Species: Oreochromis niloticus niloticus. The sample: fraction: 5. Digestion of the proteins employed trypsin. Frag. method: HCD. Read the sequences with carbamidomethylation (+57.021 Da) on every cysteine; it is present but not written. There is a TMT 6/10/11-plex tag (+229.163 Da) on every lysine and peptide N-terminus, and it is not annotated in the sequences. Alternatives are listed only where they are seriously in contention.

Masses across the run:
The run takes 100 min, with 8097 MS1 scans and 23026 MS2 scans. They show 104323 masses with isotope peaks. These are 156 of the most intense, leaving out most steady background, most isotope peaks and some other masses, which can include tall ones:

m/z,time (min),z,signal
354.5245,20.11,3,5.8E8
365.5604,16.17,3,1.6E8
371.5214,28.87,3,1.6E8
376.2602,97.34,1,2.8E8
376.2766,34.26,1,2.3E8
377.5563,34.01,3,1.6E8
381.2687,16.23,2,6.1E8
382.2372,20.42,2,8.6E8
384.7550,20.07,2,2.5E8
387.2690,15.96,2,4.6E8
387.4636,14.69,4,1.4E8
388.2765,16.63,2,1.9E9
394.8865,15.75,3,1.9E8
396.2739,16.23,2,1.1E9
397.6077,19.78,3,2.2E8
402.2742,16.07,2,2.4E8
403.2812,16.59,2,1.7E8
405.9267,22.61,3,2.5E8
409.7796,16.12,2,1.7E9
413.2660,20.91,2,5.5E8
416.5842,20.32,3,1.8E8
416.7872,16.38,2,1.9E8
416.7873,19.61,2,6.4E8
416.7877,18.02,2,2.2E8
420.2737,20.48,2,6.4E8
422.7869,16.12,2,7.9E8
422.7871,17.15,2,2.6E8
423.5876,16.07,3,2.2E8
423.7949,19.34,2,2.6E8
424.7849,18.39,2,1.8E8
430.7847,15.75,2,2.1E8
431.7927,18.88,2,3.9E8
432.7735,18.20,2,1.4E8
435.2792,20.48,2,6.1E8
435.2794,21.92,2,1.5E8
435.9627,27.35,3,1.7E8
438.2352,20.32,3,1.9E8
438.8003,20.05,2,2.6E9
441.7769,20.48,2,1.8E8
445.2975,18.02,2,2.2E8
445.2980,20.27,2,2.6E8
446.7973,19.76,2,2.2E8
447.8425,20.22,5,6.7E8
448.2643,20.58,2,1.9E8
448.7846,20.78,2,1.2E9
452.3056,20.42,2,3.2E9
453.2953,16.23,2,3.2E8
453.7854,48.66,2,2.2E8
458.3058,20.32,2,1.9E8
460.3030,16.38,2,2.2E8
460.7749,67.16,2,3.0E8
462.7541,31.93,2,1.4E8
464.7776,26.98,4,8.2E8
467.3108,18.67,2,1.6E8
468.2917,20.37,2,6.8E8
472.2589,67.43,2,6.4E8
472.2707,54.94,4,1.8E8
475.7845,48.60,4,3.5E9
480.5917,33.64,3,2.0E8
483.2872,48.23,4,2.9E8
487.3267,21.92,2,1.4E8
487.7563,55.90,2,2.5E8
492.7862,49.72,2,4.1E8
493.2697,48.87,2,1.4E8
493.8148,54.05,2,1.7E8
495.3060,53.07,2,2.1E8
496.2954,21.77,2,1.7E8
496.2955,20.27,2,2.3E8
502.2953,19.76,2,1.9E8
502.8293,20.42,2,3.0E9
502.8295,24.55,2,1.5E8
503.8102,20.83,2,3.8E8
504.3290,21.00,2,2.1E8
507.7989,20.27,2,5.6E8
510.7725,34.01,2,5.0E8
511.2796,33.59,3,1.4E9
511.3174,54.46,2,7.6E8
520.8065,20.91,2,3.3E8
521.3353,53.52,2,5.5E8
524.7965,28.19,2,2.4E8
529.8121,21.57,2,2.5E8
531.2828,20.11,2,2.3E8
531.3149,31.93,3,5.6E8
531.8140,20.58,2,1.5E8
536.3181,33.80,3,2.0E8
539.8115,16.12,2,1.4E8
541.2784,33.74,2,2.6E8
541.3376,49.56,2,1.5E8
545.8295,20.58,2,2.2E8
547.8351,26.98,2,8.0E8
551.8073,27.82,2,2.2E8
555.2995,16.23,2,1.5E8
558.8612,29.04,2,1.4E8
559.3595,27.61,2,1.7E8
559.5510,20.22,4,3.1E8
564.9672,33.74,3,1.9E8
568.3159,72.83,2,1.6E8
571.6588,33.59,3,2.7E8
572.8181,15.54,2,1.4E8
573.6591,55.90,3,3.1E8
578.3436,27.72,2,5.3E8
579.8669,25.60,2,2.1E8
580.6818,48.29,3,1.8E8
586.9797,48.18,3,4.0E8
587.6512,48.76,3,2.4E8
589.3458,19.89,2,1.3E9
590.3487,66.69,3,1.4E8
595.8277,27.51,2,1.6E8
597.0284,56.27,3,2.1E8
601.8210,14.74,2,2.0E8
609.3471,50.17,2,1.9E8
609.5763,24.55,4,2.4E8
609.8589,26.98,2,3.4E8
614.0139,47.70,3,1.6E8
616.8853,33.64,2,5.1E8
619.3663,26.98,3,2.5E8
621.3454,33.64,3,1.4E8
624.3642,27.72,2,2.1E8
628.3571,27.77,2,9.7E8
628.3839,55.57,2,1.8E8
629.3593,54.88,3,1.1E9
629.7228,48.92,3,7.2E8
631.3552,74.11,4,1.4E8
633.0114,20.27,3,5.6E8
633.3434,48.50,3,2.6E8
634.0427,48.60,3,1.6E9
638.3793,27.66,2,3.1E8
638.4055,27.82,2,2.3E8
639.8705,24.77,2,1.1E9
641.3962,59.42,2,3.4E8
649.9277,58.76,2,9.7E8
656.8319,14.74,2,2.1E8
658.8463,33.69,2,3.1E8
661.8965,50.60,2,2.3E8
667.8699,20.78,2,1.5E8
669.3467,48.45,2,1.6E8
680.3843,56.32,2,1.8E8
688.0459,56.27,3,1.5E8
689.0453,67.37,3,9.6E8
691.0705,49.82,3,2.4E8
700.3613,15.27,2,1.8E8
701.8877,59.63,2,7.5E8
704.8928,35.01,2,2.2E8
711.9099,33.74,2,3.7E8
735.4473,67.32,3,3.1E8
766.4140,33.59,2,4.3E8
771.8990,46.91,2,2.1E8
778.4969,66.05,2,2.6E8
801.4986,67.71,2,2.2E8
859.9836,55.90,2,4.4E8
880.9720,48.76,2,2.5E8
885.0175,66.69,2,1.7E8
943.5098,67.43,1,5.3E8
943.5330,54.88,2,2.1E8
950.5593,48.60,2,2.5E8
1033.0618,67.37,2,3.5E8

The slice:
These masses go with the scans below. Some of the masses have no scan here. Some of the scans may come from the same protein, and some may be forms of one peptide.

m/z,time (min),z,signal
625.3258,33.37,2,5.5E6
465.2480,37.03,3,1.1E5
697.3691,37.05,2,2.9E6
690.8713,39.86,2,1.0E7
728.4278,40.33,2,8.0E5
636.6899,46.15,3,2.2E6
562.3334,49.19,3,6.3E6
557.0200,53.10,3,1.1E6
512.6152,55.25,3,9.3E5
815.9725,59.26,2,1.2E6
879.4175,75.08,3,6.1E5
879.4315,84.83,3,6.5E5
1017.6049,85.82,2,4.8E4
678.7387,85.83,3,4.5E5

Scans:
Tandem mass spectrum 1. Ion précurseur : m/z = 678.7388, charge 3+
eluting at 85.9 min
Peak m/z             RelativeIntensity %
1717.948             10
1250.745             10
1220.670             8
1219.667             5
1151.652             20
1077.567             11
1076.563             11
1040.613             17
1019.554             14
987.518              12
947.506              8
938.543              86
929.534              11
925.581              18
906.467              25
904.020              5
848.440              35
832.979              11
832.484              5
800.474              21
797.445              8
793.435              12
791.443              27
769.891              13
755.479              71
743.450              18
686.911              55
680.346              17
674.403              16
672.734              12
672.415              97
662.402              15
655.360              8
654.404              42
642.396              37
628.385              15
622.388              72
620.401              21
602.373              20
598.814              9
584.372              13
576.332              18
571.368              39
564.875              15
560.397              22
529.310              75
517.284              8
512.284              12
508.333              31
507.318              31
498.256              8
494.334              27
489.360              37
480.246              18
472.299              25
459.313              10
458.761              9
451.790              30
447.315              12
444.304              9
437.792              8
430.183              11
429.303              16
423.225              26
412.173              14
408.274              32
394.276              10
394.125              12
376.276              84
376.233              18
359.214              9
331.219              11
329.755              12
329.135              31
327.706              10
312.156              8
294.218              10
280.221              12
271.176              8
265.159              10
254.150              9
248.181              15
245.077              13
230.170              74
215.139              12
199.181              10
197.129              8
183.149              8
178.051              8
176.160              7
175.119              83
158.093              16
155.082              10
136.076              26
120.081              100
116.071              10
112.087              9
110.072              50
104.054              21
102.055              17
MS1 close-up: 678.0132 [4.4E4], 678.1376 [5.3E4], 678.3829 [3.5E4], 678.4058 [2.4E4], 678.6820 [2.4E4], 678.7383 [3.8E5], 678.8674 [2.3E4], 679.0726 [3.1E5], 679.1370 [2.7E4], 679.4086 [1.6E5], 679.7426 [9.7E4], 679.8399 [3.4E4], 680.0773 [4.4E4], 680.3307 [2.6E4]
Peak labels:
175.119: y1 +R
662.402: y5
791.443: y6 +E
906.467: y7 +D
1019.554: y8 +L
1219.667: y10 +SL
294.218: b1^2+ +K
408.274: b3^2+ +VE
451.790: b4^2+ +S
508.333: b5^2+ +L
564.875: b6^2+ +L
622.388: b7^2+ +D
686.911: b8^2+ +E
743.450: b9^2+ +I
800.474: b10^2+ +N
158.093: y1-17
271.176: y2-17
672.734: p-18^3+
102.055: Imm-E
112.087: Imm-R-17
120.081: Imm-F
230.170: intact tag
Candidate sequences:
#1 KVESLLDEINFLR [99%]

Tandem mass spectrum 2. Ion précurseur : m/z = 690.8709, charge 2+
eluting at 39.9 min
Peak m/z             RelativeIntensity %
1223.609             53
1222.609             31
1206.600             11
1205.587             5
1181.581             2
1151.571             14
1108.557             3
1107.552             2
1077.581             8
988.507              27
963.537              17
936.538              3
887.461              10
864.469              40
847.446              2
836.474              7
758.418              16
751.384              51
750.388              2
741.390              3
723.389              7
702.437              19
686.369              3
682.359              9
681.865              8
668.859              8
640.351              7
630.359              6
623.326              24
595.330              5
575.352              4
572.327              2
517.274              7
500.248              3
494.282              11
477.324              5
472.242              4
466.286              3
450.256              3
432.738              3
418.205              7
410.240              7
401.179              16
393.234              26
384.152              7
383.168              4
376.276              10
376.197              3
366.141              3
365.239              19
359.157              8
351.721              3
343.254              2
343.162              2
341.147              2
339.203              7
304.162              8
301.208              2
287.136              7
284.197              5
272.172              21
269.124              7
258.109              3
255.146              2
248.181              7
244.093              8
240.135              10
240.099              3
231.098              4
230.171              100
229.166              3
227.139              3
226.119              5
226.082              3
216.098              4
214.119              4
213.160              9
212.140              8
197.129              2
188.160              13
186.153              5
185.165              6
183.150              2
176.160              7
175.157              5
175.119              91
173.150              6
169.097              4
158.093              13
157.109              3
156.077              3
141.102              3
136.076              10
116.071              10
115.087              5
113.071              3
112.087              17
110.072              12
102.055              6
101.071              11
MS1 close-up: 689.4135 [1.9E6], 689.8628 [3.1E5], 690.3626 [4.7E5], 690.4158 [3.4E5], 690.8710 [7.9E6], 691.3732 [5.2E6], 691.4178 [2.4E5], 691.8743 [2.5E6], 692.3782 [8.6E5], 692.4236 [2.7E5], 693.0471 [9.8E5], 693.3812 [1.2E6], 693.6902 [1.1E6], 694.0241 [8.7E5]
Peak labels:
175.119: y1 +R
304.162: y2 +E
418.205: y3 +N
517.274: y4 +V
630.359: y5 +L
758.418: y6 +Q
887.461: y7 +E
988.507: y8 +T
393.234: b1 +Y
494.282: b2 +T
623.326: b3 +E
751.384: b4 +Q
864.469: b5 +L
963.537: b6 +V
1077.581: b7 +N
157.109: y1-18
158.093: y1-17
287.136: y2-17
401.179: y3-17
500.248: y4-17
741.390: y6-17
847.446: b5-17
365.239: a1
466.286: a2
595.330: a3
723.389: a4
836.474: a5
681.865: p-18^2+
682.359: p-17^2+
185.165: int LV-28
213.160: int LV
214.119: int VN
216.098: int NE-28
226.082: int NE-18
231.098: int TE
240.099: int EQ-18
244.093: int NE
258.109: int EQ
341.147: int TEQ-18
343.162: int VNE
359.157: int TEQ
472.242: int TEQL
101.071: Imm-Q
102.055: Imm-E
112.087: Imm-R-17
136.076: Imm-Y
230.171: intact tag
Candidate sequences:
#1 YTEQLVNER [99%]

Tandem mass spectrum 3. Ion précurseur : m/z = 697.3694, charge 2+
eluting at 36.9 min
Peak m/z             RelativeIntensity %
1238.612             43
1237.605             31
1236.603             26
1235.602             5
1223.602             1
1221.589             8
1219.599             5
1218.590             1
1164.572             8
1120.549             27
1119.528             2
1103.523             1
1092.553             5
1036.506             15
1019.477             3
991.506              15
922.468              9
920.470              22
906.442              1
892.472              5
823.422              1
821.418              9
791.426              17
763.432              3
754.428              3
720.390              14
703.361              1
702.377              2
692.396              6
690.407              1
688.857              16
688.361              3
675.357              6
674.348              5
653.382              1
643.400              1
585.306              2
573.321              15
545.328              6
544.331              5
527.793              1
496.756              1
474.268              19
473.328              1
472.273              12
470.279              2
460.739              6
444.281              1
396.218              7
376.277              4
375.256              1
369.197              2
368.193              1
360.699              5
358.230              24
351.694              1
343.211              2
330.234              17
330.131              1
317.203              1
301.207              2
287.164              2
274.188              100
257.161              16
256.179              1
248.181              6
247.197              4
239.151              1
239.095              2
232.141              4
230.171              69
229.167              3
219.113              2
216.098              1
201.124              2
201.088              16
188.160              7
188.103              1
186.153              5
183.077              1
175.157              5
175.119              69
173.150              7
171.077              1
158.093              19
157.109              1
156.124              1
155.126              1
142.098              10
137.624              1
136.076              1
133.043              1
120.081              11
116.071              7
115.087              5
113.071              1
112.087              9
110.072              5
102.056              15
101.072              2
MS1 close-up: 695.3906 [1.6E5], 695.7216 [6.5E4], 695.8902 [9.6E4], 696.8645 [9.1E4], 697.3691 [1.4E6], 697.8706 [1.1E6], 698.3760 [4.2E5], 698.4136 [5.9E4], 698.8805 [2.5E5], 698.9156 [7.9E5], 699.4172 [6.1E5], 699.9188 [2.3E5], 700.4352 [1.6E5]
Peak labels:
175.119: y1 +R
274.188: y2 +V
474.268: y4 +AE
674.348: y6 +AE
821.418: y7 +F
922.468: y8 +T
1036.506: y9 +N
358.230: b1 +Q
472.273: b2 +N
573.321: b3 +T
720.390: b4 +F
791.426: b5 +A
920.470: b6 +E
991.506: b7 +A
1120.549: b8 +E
157.109: y1-18
158.093: y1-17
256.179: y2-18
257.161: y2-17
585.306: y5-18
1019.477: y9-17
702.377: b4-18
703.361: b4-17
1103.523: b8-17
330.234: a1
444.281: a2
545.328: a3
692.396: a4
763.432: a5
892.472: a6
1092.553: a8
688.361: p-18^2+
688.857: p-17^2+
183.077: int AE-18
188.103: int NT-28
201.088: int AE
216.098: int NT
219.113: int FA
330.131: int EAE
101.072: Imm-Q
102.056: Imm-E
112.087: Imm-R-17
120.081: Imm-F
230.171: intact tag
Candidate sequences:
#1 QNTFAEAEVR [99%]

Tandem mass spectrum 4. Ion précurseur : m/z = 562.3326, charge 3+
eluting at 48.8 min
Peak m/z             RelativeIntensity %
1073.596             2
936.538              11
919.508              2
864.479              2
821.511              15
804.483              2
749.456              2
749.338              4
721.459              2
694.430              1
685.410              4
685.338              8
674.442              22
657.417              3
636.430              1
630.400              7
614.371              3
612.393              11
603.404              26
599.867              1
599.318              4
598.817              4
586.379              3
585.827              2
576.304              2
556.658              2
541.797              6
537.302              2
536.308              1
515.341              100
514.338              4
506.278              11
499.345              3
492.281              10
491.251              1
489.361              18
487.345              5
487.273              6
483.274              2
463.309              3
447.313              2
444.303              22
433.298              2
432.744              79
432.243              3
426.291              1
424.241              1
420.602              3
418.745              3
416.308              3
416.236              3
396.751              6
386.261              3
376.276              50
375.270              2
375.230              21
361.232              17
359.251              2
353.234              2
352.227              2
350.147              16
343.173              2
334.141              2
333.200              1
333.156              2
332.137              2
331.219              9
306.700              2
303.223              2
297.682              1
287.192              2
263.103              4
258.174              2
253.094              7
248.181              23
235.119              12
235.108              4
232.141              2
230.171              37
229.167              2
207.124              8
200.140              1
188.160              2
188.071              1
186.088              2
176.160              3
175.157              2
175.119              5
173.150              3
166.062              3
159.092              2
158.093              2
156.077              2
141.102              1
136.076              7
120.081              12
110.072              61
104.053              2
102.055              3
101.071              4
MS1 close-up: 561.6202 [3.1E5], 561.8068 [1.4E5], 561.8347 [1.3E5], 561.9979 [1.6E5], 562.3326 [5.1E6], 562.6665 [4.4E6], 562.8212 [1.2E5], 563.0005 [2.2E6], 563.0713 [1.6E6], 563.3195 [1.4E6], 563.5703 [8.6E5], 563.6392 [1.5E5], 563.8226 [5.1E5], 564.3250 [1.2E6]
Peak labels:
376.276: y1 +K
489.361: y2 +I
603.404: y3 +N
674.442: y4 +A
821.511: y5 +F
936.538: y6 +D
1073.596: y7 +H
537.302: y7^2+
585.827: y8^2+ +P
331.219: b1 +T
444.303: b2 +L
515.341: b3 +A
612.393: b4 +P
749.456: b5 +H
375.230: b5^2+
864.479: b6 +D
432.744: b6^2+
506.278: b7^2+ +F
541.797: b8^2+ +A
598.817: b9^2+ +N
359.251: y1-17
586.379: y3-17
657.417: y4-17
804.483: y5-17
919.508: y6-17
426.291: b2-18
303.223: a1
416.308: a2
487.345: a3
721.459: a5
556.658: p-17^3+
158.093: int AN-28
186.088: int AN
207.124: int PH-28
235.108: int DF-28
235.119: int PH
253.094: int HD
263.103: int DF
333.156: int FAN
334.141: int DFA
350.147: int PHD
110.072: Imm-H
120.081: Imm-F
230.171: intact tag
599.318: b9^2+ isotope
Candidate sequences:
#1 TLAPHDFANIK [99%]

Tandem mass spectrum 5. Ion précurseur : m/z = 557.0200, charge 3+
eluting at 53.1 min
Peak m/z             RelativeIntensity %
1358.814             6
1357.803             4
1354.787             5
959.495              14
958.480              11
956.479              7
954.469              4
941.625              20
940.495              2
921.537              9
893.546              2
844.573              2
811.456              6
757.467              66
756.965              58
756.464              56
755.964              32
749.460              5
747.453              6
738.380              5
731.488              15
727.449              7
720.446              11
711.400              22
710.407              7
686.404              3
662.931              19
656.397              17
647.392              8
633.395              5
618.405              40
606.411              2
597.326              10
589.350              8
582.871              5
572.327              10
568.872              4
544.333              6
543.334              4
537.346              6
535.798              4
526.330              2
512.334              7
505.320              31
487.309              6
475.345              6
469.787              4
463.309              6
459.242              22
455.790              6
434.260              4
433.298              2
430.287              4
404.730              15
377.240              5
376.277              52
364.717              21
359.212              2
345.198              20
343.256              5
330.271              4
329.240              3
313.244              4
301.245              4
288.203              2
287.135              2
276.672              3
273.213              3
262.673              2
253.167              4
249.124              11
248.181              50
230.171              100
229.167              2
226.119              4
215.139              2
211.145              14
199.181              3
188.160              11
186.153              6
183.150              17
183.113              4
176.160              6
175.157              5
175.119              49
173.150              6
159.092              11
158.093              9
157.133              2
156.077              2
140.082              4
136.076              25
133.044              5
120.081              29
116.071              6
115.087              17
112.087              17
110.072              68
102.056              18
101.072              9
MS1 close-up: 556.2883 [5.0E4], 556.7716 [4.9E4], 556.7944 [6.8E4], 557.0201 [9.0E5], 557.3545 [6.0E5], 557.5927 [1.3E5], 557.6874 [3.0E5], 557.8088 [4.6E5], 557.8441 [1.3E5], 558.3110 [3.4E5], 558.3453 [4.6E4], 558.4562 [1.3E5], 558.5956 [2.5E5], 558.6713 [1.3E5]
Peak labels:
376.277: y1 +K
505.320: y2 +E
253.167: y2^2+
618.405: y3 +I
731.488: y4 +I
844.573: y5 +L
941.625: y6 +P
662.931: y9^2+ +NLR
345.198: b1 +D
459.242: b2 +N
572.327: b3 +L
364.717: b4^2+ +R
469.787: b6^2+ +PL
526.330: b7^2+ +I
582.871: b8^2+ +I
647.392: b9^2+ +E
487.309: y2-18
711.400: b4-17
404.730: b5-17^2+
921.537: b6-17
544.333: a3
102.056: Imm-E
112.087: Imm-R-17
230.171: intact tag
Candidate sequences:
#1 DNLRPLIIEK [99%]

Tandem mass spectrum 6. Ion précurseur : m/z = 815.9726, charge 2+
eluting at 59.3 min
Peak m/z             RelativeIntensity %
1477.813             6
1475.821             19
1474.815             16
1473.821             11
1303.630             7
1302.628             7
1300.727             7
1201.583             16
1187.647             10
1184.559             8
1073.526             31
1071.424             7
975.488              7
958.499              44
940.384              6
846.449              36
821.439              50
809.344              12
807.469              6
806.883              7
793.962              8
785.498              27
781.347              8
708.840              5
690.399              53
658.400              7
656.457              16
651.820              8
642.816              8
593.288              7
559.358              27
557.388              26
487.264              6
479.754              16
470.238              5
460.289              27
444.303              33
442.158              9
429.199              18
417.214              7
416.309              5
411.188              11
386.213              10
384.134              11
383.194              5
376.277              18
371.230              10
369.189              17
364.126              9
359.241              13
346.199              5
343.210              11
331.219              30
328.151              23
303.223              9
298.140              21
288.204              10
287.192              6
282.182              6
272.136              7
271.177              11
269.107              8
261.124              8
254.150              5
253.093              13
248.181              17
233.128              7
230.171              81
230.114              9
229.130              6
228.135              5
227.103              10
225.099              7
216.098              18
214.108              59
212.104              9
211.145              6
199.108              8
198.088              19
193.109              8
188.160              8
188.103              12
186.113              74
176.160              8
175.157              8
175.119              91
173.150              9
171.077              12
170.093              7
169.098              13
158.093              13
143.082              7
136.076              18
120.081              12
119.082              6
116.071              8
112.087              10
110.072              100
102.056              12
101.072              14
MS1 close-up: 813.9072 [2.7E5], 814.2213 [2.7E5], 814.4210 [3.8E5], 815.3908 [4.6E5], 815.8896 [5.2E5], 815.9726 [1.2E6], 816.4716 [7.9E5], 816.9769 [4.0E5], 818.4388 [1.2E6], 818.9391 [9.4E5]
Peak labels:
175.119: y1 +R
386.213: y3 +PN
487.264: y4 +T
846.449: y7 +PYV
975.488: y8 +E
1187.647: y10 +IV
1300.727: y11 +L
331.219: b1 +T
444.303: b2 +L
557.388: b3 +I
656.457: b4 +V
785.498: b5 +E
158.093: y1-17
272.136: y2-17
369.189: y3-17
470.238: y4-17
303.223: a1
416.309: a2
102.056: Imm-E
112.087: Imm-R-17
136.076: Imm-Y
230.171: intact tag
Candidate sequences:
#1 TLIVEPYVTPNR [99%]

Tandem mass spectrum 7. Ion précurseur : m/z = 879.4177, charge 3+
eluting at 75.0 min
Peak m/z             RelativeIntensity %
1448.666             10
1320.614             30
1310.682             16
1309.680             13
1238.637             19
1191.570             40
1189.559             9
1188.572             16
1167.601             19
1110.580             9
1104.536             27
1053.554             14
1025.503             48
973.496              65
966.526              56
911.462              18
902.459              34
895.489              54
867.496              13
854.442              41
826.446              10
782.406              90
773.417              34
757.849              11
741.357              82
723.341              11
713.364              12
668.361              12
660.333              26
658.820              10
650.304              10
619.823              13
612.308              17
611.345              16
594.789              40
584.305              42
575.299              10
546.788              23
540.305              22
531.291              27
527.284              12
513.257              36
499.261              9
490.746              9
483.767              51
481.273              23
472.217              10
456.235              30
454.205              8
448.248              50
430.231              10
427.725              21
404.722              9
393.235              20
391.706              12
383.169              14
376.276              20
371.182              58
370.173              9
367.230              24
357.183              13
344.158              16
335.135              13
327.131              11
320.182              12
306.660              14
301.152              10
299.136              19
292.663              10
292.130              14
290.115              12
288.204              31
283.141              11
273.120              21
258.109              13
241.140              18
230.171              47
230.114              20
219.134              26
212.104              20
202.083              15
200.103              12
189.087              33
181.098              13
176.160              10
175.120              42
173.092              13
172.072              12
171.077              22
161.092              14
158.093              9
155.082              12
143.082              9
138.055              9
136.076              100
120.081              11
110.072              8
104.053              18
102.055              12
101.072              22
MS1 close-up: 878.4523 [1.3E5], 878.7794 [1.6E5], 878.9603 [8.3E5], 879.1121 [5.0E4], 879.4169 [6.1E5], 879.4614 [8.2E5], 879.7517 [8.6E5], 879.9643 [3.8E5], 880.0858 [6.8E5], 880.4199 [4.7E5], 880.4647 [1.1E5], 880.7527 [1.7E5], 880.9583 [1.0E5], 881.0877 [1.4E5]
Peak labels:
175.120: y1 +R
288.204: y2 +L
531.291: y4 +NE
660.333: y5 +E
773.417: y6 +L
902.459: y7 +E
973.496: y8 +A
1104.536: y9 +M
1191.570: y10 +S
1320.614: y11 +E
1448.666: y12 +Q
367.230: b1 +H
481.273: b2 +N
241.140: b2^2+
612.308: b3 +M
306.660: b3^2+
741.357: b4 +E
371.182: b4^2+
854.442: b5 +I
427.725: b5^2+
911.462: b6 +G
456.235: b6^2+
1025.503: b7 +N
513.257: b7^2+
1188.572: b8 +Y
594.789: b8^2+
658.820: b9^2+ +Q
723.341: b10^2+ +E
158.093: y1-17
650.304: b9-17^2+
757.849: b11-18^2+
713.364: a4
826.446: a5
172.072: int GN
230.114: int QE-28
258.109: int QE
292.130: int YQ
335.135: int GNY
101.072: Imm-Q
102.055: Imm-E
104.053: Imm-M
110.072: Imm-H
136.076: Imm-Y
230.171: intact tag
Candidate sequences:
#1 HNMEIGNYQESMAELENELR [99%]

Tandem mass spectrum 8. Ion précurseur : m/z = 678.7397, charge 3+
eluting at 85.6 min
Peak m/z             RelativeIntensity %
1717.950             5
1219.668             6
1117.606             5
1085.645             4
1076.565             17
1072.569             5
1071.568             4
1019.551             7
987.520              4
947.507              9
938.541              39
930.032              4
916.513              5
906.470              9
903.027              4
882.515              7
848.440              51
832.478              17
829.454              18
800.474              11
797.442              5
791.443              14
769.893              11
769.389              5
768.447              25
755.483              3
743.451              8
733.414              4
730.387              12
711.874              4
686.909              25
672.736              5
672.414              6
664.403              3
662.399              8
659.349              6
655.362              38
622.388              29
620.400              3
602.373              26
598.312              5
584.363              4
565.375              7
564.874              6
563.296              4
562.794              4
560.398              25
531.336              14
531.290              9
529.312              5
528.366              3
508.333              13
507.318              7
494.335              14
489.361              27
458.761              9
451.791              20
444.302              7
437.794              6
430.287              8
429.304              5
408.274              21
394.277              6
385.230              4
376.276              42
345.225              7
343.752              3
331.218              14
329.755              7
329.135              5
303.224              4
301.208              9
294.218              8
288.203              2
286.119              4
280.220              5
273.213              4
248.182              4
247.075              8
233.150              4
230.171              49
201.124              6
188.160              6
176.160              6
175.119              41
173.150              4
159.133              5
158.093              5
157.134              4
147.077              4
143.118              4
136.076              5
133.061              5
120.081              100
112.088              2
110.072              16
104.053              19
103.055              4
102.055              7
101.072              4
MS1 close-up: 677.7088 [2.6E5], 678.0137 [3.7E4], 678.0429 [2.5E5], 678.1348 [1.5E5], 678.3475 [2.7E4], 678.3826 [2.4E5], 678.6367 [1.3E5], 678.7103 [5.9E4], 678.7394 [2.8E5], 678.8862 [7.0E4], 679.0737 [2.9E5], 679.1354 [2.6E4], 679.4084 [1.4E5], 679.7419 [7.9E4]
The same precursor as scan 1 and at about the same time. Recurring here: scan 1's b9^2+, b10^2+, y1, y5, y6, y7, y8 and y10.
Peak labels:
175.119: y1 +R
288.203: y2 +L
662.399: y5 +INF
791.443: y6 +E
906.470: y7 +D
1019.551: y8 +L
1219.668: y10 +SL
294.218: b1^2+ +K
343.752: b2^2+ +V
408.274: b3^2+ +E
451.791: b4^2+ +S
508.333: b5^2+ +L
564.874: b6^2+ +L
622.388: b7^2+ +D
686.909: b8^2+ +E
743.451: b9^2+ +I
800.474: b10^2+ +N
158.093: y1-17
672.736: p-18^3+
102.055: Imm-E
112.088: Imm-R-17
120.081: Imm-F
230.171: intact tag
565.375: b6^2+ isotope
Candidate sequences:
#1 KVESLLDEINFLR [99%]

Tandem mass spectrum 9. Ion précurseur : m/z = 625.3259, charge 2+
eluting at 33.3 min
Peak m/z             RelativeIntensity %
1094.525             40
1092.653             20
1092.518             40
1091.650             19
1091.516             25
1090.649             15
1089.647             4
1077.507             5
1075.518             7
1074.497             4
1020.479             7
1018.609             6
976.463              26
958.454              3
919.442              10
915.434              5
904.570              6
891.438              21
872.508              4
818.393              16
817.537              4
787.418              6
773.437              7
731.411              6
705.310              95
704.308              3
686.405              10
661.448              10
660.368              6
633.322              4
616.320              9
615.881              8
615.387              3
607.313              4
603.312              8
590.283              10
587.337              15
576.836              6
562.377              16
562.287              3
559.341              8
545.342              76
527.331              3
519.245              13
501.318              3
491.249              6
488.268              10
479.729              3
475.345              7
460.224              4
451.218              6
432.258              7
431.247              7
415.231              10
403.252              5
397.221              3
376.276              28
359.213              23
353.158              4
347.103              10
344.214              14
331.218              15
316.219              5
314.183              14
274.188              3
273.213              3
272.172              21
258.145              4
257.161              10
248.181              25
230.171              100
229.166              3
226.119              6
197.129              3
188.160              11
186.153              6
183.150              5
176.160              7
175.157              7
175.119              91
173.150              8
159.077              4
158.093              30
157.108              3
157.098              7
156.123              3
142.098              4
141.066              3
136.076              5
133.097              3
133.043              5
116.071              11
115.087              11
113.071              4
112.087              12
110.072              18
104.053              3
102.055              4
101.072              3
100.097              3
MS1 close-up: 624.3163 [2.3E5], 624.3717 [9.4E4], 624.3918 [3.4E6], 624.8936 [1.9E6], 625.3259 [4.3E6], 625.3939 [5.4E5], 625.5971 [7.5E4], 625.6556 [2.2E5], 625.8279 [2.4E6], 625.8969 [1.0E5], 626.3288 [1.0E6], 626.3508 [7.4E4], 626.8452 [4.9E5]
Peak labels:
175.119: y1 +R
274.188: y2 +V
432.258: y4 +TG
545.342: y5 +I
660.368: y6 +D
731.411: y7 +A
891.438: y8 +C
359.213: b1 +E
519.245: b2 +C
590.283: b3 +A
705.310: b4 +D
818.393: b5 +I
919.442: b6 +T
976.463: b7 +G
157.108: y1-18
158.093: y1-17
257.161: y2-17
314.183: y3-17
415.231: y4-17
527.331: y5-18
958.454: b7-18
331.218: a1
491.249: a2
562.287: a3
616.320: p-18^2+
141.066: int TG-18
157.098: int GV
159.077: int TG
258.145: int TGV
347.103: int CAD
102.055: Imm-E
112.087: Imm-R-17
133.043: Imm-C(cam)
230.171: intact tag
Candidate sequences:
#1 ECADITGVR [99%]
Probably co-isolated: NSGVVSVK [z=2] - y1 376.276, b2 431.247, y2 475.345, b3 488.268, y3 562.377, b4 587.337, y4 661.448, b5 686.405, b6 773.437, y6 817.537, b7 872.508, y7 904.570

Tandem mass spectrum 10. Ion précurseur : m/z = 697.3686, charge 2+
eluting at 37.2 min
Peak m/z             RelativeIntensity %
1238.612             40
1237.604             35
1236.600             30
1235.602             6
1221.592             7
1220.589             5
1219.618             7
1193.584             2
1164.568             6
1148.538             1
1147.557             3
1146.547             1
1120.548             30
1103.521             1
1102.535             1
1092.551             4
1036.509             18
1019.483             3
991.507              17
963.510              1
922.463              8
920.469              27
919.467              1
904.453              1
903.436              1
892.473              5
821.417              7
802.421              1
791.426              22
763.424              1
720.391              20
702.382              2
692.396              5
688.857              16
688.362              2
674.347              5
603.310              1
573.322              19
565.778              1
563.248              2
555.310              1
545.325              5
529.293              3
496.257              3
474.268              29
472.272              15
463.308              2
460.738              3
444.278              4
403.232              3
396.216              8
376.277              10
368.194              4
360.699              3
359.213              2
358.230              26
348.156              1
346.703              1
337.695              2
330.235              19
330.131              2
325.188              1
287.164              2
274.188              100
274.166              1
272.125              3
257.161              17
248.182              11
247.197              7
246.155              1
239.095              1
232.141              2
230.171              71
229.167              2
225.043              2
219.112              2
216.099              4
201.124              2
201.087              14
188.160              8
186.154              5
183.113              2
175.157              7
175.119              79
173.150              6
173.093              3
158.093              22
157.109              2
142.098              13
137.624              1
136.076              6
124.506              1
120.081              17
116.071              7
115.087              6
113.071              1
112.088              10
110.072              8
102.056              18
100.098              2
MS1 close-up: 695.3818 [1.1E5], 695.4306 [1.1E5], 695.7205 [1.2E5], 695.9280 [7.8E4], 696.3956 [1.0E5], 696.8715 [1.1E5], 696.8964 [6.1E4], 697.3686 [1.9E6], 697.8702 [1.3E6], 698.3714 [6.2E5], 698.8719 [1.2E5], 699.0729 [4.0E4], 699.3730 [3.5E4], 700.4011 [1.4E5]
The same precursor as scan 3 and at about the same time. Recurring here: that scan's b8, y1, y2, y4, y6, y7, y8 and y9.
Peak labels:
175.119: y1 +R
274.188: y2 +V
403.232: y3 +E
474.268: y4 +A
603.310: y5 +E
674.347: y6 +A
821.417: y7 +F
922.463: y8 +T
1036.509: y9 +N
358.230: b1 +Q
472.272: b2 +N
573.322: b3 +T
720.391: b4 +F
791.426: b5 +A
920.469: b6 +E
991.507: b7 +A
1120.548: b8 +E
1219.618: b9 +V
157.109: y1-18
158.093: y1-17
257.161: y2-17
904.453: y8-18
1019.483: y9-17
555.310: b3-18
702.382: b4-18
903.436: b6-17
1102.535: b8-18
1103.521: b8-17
330.235: a1
444.278: a2
545.325: a3
692.396: a4
892.473: a6
963.510: a7
1092.551: a8
688.362: p-18^2+
688.857: p-17^2+
173.093: int AE-28
201.087: int AE
216.099: int NT
219.112: int FA
272.125: int AEA
330.131: int EAE
348.156: int FAE
102.056: Imm-E
112.088: Imm-R-17
120.081: Imm-F
230.171: intact tag
Candidate sequences:
#1 QNTFAEAEVR [99%]

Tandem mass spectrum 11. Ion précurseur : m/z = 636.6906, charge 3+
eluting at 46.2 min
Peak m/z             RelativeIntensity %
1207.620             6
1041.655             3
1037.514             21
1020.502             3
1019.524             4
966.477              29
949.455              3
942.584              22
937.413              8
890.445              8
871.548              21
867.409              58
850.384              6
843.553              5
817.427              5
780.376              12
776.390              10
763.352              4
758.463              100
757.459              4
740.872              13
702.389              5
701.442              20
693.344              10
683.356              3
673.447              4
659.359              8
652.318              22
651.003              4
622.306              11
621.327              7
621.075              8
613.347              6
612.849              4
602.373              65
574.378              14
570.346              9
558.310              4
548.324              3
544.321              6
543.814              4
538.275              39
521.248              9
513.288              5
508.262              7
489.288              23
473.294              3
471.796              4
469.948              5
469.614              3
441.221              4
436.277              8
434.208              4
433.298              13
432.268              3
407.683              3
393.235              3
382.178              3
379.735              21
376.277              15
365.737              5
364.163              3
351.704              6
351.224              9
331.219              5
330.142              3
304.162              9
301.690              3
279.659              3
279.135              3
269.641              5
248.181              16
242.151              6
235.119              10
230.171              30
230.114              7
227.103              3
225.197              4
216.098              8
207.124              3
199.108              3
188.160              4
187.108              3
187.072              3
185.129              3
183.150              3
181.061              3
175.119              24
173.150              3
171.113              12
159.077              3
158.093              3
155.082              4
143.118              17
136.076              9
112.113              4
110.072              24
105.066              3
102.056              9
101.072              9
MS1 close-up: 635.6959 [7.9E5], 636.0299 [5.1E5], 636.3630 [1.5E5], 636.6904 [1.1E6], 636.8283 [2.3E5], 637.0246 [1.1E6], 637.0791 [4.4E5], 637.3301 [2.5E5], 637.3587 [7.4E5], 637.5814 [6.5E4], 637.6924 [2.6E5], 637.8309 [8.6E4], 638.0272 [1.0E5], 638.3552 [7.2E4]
Peak labels:
175.119: y1 +R
304.162: y2 +E
441.221: y3 +H
538.275: y4 +P
269.641: y4^2+
652.318: y5 +N
780.376: y6 +Q
867.409: y7 +S
434.208: y7^2+
966.477: y8 +V
1037.514: y9 +A
1207.620: y11 +GL
331.219: b1 +T
432.268: b2 +T
489.288: b3 +G
602.373: b4 +L
701.442: b5 +V
758.463: b6 +G
871.548: b7 +L
942.584: b8 +A
1041.655: b9 +V
158.093: y1-17
521.248: y4-17
763.352: y6-17
382.178: y6-17^2+
850.384: y7-17
949.455: y8-17
574.378: a4
673.447: a5
843.553: a7
143.118: int GL-28
159.077: int TG
171.113: int GL
185.129: int LA
187.108: int VS
207.124: int PH-28
216.098: int SQ
235.119: int PH
242.151: int GLA
330.142: int SQN
364.163: int PHE
101.072: Imm-Q
102.056: Imm-E
110.072: Imm-H
230.171: intact tag
Candidate sequences:
#1 TTGLVGLAVSQNPHER [99%]

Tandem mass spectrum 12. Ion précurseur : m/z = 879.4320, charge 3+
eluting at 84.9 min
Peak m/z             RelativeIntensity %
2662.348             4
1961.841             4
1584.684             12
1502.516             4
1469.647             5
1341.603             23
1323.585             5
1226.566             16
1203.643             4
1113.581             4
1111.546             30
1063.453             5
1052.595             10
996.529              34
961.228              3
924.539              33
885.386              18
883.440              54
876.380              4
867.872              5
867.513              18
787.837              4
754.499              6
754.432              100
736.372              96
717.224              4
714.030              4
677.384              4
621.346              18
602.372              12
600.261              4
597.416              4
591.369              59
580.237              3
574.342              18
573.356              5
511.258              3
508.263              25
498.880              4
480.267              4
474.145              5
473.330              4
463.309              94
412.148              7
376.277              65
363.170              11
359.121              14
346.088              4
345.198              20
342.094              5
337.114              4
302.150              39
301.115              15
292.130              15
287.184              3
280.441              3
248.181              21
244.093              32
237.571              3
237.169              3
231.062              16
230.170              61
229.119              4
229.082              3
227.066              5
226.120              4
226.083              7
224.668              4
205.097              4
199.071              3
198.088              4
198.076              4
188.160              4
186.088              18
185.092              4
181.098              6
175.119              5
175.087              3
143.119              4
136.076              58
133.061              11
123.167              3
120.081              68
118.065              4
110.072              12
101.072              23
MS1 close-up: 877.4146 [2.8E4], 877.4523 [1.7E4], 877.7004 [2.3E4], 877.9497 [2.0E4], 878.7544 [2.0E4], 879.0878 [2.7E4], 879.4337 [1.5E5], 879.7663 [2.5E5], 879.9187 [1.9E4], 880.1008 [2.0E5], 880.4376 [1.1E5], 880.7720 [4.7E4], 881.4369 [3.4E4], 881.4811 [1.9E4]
Peak labels:
376.277: y1 +K
463.309: y2 +S
591.369: y3 +Q
754.432: y4 +Y
867.513: y5 +I
924.539: y6 +G
1052.595: y7 +Q
345.198: b1 +D
508.263: b2 +Y
621.346: b3 +L
736.372: b4 +D
883.440: b5 +F
996.529: b6 +L
1111.546: b7 +D
1226.566: b8 +D
1341.603: b9 +D
1469.647: b10 +Q
1584.684: b11 +D
573.356: y3-18
574.342: y3-17
287.184: y3-18^2+
1323.585: b9-18
480.267: a2
186.088: int QG
229.119: int LD
231.062: int DD
244.093: int DQ
292.130: int YQ
301.115: int DQG
346.088: int DDD
359.121: int DDQ
474.145: int DDDQ
101.072: Imm-Q
120.081: Imm-F
136.076: Imm-Y
230.170: intact tag
Candidate sequences:
#1 DYLDFLDDDQDQGIYQSK [99%]

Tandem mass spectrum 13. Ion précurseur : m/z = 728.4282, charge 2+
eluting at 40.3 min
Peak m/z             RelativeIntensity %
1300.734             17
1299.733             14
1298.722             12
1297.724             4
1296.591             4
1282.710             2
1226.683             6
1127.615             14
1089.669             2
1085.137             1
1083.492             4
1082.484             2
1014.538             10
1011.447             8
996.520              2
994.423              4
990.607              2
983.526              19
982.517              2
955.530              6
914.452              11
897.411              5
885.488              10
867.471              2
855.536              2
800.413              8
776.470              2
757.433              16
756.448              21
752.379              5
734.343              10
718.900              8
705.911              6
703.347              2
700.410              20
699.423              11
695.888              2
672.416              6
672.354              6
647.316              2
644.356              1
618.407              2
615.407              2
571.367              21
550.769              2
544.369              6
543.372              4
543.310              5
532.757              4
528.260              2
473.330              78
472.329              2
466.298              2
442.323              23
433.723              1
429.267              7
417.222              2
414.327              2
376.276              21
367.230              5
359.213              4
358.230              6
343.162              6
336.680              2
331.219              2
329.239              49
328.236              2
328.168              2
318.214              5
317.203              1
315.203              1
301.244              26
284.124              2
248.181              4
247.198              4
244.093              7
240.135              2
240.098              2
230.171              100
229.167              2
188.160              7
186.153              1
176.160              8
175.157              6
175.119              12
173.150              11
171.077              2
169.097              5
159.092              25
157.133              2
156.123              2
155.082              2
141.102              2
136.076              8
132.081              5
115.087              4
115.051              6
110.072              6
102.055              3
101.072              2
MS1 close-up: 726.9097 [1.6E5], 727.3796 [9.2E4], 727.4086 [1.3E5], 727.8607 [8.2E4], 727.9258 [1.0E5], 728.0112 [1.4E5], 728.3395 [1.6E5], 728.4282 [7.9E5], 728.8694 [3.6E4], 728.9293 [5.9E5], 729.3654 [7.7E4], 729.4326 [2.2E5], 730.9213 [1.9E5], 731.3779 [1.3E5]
Peak labels:
376.276: y1 +K
473.330: y2 +P
699.423: y4 +PE
756.448: y5 +G
885.488: y6 +E
1014.538: y7 +E
1127.615: y8 +I
329.239: b1 +V
442.323: b2 +I
571.367: b3 +E
700.410: b4 +E
757.433: b5 +G
983.526: b7 +PE
867.471: y6-18
996.520: y7-18
301.244: a1
414.327: a2
543.372: a3
672.416: a4
955.530: a7
155.082: int GP
284.124: int EGP
102.055: Imm-E
230.171: intact tag
Candidate sequences:
#1 VIEEGPEPK [99%]

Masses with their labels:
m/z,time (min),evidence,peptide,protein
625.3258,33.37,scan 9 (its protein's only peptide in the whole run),ECADITGVR,"Lectin, mannose-binding 2-like b (I3K1Q9) (rests on one peptide)"
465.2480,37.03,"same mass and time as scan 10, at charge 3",QNTFAEAEVR,MCM3
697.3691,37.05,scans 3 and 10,QNTFAEAEVR,MCM3
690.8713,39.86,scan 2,YTEQLVNER,ndufa5
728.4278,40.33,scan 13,VIEEGPEPK,AQR
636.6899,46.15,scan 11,TTGLVGLAVSQNPHER,ndufa5
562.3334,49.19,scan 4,TLAPHDFANIK,COPB1
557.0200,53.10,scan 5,DNLRPLIIEK,COPB1
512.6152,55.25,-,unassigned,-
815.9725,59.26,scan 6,TLIVEPYVTPNR,AQR
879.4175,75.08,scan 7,HNMEIGNYQESMAELENELR,INA
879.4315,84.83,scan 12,DYLDFLDDDQDQGIYQSK,MCM3
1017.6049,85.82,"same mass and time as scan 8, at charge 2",KVESLLDEINFLR,INA
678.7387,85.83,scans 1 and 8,KVESLLDEINFLR,INA

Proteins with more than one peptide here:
- Scans 1, 7 and 8: 2 peptides of Internexin neuronal intermediate filament protein, alpha b (INA, A0A669BUY8). These scans cover residues 213-225 and 341-360 of its 481 residues.
- Scans 2 and 11: 2 peptides of NADH dehydrogenase [ubiquinone] 1 alpha subcomplex subunit 5 (ndufa5, I3K9P9). These scans cover residues 8-23 and 47-55 of its 116 residues.
- Scans 3, 10 and 12: 2 peptides of DNA replication licensing factor MCM3 (MCM3, A0A669DFD9). These scans cover residues 17-34 and 786-795 of its 817 residues.
- Scans 4 and 5: 2 peptides of Coatomer subunit beta (COPB1, I3JFS7). These scans cover residues 432-441 and 776-786 of its 953 residues.
- Scans 6 and 13: 2 peptides of RNA helicase aquarius (AQR, A0A669CU03). These scans cover residues 598-606 and 768-779 of its 1473 residues.